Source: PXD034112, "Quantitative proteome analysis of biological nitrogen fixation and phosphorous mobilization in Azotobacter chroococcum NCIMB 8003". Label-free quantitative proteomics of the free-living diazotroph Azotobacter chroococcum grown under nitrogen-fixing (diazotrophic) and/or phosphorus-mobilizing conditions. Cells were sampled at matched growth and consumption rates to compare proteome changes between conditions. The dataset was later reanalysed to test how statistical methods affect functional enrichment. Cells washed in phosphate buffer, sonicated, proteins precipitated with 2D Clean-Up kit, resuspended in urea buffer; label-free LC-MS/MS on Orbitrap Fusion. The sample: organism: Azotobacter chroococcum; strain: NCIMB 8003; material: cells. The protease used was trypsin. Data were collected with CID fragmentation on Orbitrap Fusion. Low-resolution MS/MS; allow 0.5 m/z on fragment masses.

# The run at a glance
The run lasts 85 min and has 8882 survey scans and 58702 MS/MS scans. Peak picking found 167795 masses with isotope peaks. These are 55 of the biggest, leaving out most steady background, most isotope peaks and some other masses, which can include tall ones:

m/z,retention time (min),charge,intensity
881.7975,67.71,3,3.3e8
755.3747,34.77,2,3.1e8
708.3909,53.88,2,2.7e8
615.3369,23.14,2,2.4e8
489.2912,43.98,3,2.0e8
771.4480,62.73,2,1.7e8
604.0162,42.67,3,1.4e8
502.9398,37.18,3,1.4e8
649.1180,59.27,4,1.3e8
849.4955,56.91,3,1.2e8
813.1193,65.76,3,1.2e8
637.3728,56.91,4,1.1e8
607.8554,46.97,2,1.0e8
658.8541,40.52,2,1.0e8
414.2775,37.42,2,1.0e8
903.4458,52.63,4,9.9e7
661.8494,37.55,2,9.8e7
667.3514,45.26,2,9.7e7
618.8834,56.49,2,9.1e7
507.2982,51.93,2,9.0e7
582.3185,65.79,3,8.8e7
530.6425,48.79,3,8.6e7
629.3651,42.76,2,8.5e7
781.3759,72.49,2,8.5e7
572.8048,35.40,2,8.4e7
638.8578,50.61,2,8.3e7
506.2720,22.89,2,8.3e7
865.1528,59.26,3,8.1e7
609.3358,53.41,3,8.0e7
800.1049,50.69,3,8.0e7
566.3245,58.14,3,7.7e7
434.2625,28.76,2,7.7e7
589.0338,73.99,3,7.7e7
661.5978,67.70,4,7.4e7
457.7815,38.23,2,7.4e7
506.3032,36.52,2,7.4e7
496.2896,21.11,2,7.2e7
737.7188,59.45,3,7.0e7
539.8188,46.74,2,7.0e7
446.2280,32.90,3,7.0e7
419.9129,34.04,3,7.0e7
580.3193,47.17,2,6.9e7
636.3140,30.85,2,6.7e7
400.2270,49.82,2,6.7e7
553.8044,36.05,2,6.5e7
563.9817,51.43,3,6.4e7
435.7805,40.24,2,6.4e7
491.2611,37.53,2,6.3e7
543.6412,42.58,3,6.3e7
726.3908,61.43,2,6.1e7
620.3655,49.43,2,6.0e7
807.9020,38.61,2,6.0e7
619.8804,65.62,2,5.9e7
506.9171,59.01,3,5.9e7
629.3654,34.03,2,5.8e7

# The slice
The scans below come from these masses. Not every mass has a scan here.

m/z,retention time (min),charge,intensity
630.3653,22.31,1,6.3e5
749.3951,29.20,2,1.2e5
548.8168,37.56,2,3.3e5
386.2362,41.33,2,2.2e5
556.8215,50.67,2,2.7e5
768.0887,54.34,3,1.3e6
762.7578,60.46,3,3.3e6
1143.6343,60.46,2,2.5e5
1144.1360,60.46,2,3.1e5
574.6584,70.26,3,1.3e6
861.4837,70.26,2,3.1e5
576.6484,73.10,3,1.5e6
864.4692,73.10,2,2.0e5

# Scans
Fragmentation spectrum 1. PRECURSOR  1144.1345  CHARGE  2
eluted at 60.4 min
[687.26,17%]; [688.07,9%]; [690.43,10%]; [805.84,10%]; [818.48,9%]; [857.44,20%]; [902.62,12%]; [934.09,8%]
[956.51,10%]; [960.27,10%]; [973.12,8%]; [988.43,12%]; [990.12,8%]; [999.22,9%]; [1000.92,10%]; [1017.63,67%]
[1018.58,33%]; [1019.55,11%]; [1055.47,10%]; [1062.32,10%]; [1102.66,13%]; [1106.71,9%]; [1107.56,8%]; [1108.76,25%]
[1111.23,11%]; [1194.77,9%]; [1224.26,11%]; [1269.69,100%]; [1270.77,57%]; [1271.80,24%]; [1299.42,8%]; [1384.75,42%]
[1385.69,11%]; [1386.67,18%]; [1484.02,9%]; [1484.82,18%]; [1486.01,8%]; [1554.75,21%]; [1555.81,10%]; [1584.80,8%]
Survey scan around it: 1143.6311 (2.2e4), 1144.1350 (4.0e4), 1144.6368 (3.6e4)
Peptide: IKAYANAAVDPAIMGIGPVSATR with an M+1 precursor (prob. 90%)
Fragment matches: 1269.69: y(13) | 1017.63: b(10) | 1270.77: y(13) iso1 | 1384.75: y(14) | 1018.58: b(10) iso1 | 1554.75: y(16) | 857.44: y(9) | 687.26: y(7) | 988.43: y(10) | 902.62: b(9) | 1385.69: y(14) iso1 | 1555.81: y(16) iso1 | 688.07: y(7) iso1

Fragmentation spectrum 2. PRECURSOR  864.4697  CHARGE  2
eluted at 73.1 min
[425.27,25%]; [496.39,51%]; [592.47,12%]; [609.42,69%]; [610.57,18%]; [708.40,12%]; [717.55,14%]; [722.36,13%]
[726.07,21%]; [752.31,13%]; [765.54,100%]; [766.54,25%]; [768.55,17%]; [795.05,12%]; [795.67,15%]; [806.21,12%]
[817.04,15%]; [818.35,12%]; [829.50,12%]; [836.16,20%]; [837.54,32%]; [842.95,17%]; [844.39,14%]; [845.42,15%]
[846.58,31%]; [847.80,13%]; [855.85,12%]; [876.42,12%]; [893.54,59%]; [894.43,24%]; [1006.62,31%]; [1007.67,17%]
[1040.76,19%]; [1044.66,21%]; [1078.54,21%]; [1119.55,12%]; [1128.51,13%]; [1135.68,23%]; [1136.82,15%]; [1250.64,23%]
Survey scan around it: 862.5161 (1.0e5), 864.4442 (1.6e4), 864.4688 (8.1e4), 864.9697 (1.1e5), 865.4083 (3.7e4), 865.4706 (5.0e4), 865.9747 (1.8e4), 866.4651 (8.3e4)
Peptide: YNSLDELQGVLAHIR (prob. 99%)
Fragment matches: 765.54: y(7) | 609.42: y(5) | 893.54: y(8) | 496.39: y(4) | 1006.62: y(9) | 766.54: y(7) iso1 | 425.27: y(3) | 894.43: y(8) iso1 | 1135.68: y(10) | 1250.64: y(11) | 726.07: y(13)^2+ | 610.57: y(5) iso1 | 1007.67: y(9) iso1 | 1136.82: y(10) iso1 | 722.36: b(6) | 818.35: b(7)-17 | 592.47: y(5)-17 | 1119.55: b(10) | 708.40: y(6)

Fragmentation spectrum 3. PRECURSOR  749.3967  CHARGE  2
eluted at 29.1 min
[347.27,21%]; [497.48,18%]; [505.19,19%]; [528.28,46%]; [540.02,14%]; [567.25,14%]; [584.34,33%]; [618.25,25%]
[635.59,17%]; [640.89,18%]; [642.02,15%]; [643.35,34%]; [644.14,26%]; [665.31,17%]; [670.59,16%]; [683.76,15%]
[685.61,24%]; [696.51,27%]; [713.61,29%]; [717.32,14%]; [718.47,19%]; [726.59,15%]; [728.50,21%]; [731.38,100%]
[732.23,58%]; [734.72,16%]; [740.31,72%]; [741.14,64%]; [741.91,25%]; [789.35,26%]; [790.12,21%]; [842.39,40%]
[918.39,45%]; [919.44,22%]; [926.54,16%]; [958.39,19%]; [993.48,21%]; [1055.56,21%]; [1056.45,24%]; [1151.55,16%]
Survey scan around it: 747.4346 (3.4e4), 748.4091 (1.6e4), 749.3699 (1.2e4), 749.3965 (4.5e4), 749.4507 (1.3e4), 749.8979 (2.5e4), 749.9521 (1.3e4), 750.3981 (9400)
Peptide: VLTEHEGNISATAR (prob. 99%)
Fragment matches: 740.31: precursor-18^2+ | 528.28: y(10)^2+ | 918.39: y(9) | 643.35: y(12)^2+ | 789.35: y(8) | 618.25: y(6) | 919.44: y(9) iso1 | 993.48: b(9) | 347.27: y(3) | 1055.56: y(10) | 505.19: y(5) | 1151.55: b(11)

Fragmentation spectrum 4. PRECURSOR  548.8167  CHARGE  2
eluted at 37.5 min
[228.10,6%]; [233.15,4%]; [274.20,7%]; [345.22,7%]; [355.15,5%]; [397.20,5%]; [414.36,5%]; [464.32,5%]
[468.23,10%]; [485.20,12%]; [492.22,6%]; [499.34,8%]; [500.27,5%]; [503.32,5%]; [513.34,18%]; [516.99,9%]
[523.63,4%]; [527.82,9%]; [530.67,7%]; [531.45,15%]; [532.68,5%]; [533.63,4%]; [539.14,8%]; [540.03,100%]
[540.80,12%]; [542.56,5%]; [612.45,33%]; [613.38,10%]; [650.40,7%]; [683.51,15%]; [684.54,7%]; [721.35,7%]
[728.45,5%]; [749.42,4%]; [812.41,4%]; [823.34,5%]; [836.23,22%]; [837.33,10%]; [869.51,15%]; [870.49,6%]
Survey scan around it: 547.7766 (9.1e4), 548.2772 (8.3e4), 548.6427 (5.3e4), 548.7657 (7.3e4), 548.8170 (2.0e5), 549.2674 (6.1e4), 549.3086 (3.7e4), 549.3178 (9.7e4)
Peptide: INGEAPGVLAR (prob. 99%)
Fragment matches: 540.03: precursor-18^2+ | 612.45: y(6) | 869.51: y(9) | 683.51: y(7) | 485.20: b(5) | 468.23: b(5)-17 | 613.38: y(6) iso1 | 684.54: y(7) iso1 | 721.35: b(8)-17 | 870.49: y(9) iso1 | 397.20: b(4)-17 | 414.36: b(4) | 812.41: y(8)

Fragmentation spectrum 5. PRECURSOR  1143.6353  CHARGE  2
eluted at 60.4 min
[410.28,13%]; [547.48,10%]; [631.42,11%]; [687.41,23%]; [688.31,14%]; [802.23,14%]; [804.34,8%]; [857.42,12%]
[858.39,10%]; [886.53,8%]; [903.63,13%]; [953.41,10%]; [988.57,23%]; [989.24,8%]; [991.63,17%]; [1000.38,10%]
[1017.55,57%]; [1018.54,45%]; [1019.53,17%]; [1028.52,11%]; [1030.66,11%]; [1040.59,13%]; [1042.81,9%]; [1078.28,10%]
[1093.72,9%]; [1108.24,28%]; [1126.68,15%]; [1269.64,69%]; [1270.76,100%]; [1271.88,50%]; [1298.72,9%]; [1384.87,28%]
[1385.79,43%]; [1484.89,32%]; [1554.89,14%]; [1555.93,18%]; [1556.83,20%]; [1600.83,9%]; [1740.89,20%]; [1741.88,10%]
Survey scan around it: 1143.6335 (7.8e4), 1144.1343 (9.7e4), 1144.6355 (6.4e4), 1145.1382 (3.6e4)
Peptide: IKAYANAAVDPAIMGIGPVSATR (prob. 90%)
Fragment matches: 1270.76: a(13) | 1269.64: y(13) | 1017.55: b(10) | 1018.54: b(10) iso1 | 1384.87: y(14) | 687.41: y(7) | 988.57: y(10) | 1554.89: y(16) | 857.42: y(9) | 1078.28: y(22)-18^2+ | 547.48: b(5) | 1298.72: b(13)

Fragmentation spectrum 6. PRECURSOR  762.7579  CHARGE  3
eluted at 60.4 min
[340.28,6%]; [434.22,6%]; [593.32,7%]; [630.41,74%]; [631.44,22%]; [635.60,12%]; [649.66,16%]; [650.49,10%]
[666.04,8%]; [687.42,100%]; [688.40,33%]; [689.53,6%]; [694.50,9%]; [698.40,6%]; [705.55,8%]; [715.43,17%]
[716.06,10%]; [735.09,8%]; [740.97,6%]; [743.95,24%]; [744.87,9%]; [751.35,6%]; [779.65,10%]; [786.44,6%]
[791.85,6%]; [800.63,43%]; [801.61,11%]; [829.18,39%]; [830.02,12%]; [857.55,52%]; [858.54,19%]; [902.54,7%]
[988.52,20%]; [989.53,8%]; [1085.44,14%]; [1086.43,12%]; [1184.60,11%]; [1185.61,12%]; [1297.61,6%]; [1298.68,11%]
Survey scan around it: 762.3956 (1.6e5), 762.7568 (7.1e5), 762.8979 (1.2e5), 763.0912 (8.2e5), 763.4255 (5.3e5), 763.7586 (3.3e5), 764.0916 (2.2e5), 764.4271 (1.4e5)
The same neutral mass as scan 5, at another charge and at about the same time. The peaks in common include scan 5's b(13), y(7), y(9) and y(10).
Peptide: IKAYANAAVDPAIMGIGPVSATR (prob. 90%)
Fragment matches: 687.42: y(7) | 630.41: y(6) | 857.55: y(9) | 800.63: b(16)^2+ or y(8) | 829.18: b(17)^2+ | 688.40: y(7) iso1 | 743.95: b(15)^2+ | 631.44: y(6) iso1 | 988.52: y(10) | 858.54: y(9) iso1 | 715.43: b(14)^2+ or b(7)-17 | 635.60: y(13)^2+ | 1185.61: b(12) | 1298.68: b(13) | 735.09: b(15)-18^2+ | 593.32: b(12)^2+ | 902.54: b(9) | 434.22: y(4) | 786.44: b(8)-17

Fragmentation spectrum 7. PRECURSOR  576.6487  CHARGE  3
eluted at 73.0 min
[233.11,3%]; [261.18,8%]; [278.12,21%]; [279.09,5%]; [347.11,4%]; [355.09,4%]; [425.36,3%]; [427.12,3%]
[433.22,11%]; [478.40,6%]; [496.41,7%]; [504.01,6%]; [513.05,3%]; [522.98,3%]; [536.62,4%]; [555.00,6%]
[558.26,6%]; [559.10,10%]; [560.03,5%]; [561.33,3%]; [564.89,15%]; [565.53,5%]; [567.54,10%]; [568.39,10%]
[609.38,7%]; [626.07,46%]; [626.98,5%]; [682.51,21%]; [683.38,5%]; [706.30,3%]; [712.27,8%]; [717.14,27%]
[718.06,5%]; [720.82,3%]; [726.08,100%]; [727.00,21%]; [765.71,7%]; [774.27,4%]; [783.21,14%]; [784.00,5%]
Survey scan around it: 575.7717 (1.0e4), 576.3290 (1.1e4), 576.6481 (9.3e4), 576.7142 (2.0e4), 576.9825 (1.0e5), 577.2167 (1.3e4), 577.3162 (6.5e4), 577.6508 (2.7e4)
Same neutral mass as scan 2, in a different charge state and at about the same time. Recurring here: that scan's y(3), y(4), y(5), y(7) and y(13)^2+.
Peptide: YNSLDELQGVLAHIR (prob. 99%)
Fragment matches: 726.08: y(13)^2+ | 626.07: y(11)^2+ | 717.14: y(13)-18^2+ | 682.51: y(12)^2+ | 278.12: b(2) | 783.21: y(14)^2+ | 568.39: y(10)^2+ | 261.18: b(2)-17 | 496.41: y(4) | 609.38: y(5) | 765.71: y(7) | 504.01: y(9)^2+ | 425.36: y(3)

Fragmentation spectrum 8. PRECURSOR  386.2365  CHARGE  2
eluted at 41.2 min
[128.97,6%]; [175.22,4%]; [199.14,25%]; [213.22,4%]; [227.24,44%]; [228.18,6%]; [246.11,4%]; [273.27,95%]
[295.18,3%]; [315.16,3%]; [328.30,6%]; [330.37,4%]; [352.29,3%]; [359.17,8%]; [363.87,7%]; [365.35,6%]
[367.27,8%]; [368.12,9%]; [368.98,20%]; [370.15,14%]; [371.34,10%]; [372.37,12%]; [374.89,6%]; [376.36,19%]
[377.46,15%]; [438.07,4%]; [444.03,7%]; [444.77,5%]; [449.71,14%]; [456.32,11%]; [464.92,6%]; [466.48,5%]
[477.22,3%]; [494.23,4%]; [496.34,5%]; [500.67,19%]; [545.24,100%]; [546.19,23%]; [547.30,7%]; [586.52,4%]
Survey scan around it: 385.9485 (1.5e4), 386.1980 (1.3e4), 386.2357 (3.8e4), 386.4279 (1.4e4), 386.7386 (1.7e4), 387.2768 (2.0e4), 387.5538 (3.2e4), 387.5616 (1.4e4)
Peptide: no confident match

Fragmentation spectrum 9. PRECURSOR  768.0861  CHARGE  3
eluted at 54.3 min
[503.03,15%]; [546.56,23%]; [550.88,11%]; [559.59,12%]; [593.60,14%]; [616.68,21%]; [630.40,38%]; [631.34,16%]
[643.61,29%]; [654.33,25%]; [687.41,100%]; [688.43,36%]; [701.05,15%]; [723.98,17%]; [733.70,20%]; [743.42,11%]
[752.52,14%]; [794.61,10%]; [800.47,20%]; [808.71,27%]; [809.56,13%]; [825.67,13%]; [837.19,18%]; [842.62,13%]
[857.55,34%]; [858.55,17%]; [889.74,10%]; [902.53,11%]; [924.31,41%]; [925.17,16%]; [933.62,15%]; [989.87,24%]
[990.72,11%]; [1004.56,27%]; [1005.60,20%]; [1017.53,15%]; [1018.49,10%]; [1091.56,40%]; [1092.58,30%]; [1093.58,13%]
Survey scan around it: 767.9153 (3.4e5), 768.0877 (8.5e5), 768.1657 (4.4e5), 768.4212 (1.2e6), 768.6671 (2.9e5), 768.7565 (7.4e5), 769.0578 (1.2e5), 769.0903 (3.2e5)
Relative to scan 5, the neutral mass is about 15.98 Da heavier. Recurring here: that scan's b(10), y(7) and y(9). Shifted by that mass: scan 5's y(10) to 1004.56.
Peptide: IKAYANAAVDPAIM(+15.99)GIGPVSATR (prob. 90%)
Fragment matches: 687.41: y(7) | 630.40: y(6) | 688.43: y(7) iso1 | 857.55: y(9) | 643.61: y(13)^2+ | 808.71: b(16)^2+ | 1004.56: y(10) | 800.47: y(8) | 1005.60: y(10) iso1 | 837.19: b(17)^2+ | 858.55: y(9) iso1 | 631.34: y(6) iso1 | 1017.53: b(10) | 503.03: y(10)^2+ | 701.05: y(14)^2+ | 593.60: b(12)^2+ | 559.59: y(11)^2+ | 902.53: b(9) | 1018.49: b(10) iso1

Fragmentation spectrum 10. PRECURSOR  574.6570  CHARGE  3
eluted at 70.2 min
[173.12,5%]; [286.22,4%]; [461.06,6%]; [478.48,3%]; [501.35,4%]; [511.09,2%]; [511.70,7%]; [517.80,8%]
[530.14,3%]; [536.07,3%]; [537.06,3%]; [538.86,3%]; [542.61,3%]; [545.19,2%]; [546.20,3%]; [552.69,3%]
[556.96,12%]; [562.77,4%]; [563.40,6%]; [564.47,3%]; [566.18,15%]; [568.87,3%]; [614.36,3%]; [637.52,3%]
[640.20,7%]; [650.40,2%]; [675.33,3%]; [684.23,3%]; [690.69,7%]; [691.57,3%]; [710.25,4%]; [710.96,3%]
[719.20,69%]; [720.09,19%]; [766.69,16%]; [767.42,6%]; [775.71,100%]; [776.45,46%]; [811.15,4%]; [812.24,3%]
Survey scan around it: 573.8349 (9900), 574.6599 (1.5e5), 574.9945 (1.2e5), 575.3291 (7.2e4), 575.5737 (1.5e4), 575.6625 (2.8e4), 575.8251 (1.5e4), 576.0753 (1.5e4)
Peptide: TAIGTFGSGWAWLVKK (prob. 90%)
Fragment matches: 775.71: y(14)^2+ | 719.20: y(13)^2+ | 766.69: y(14)-18^2+ | 566.18: y(10)^2+ | 173.12: b(2) | 811.15: y(15)^2+ | 286.22: b(3)

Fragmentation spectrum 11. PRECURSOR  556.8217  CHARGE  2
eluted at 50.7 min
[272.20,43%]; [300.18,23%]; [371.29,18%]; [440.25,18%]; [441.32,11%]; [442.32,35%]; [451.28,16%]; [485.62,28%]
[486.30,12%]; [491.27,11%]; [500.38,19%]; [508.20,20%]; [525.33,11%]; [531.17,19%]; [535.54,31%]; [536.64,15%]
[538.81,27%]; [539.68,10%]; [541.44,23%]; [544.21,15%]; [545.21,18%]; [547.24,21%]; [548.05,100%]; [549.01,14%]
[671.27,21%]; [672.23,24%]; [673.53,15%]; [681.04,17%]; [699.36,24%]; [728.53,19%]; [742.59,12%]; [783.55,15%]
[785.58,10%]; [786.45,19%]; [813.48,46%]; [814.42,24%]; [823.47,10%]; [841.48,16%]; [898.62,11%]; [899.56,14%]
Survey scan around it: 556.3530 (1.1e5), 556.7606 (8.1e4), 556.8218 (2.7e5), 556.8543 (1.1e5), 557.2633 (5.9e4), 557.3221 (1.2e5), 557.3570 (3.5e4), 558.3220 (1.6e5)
Peptide: LWNGTVAVPR (prob. 99%)
Fragment matches: 548.05: precursor-18^2+ | 813.48: y(8) | 272.20: y(2) or a(2) | 442.32: y(4) | 699.36: y(7) | 814.42: y(8) iso1 | 541.44: y(5) | 300.18: b(2) | 671.27: b(6) | 500.38: y(9)^2+ | 371.29: y(3) | 841.48: b(8) | 823.47: b(8)-18

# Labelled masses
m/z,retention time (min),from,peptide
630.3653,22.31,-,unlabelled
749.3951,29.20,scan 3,VLTEHEGNISATAR
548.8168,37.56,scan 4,INGEAPGVLAR
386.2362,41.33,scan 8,unlabelled
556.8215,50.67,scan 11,LWNGTVAVPR
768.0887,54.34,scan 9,IKAYANAAVDPAIM(+15.99)GIGPVSATR
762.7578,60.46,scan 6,IKAYANAAVDPAIMGIGPVSATR
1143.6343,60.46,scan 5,IKAYANAAVDPAIMGIGPVSATR
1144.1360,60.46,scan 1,IKAYANAAVDPAIMGIGPVSATR with an M+1 precursor
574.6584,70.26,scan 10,TAIGTFGSGWAWLVKK
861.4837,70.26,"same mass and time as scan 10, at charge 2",TAIGTFGSGWAWLVKK
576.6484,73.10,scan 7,YNSLDELQGVLAHIR
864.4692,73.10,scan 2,YNSLDELQGVLAHIR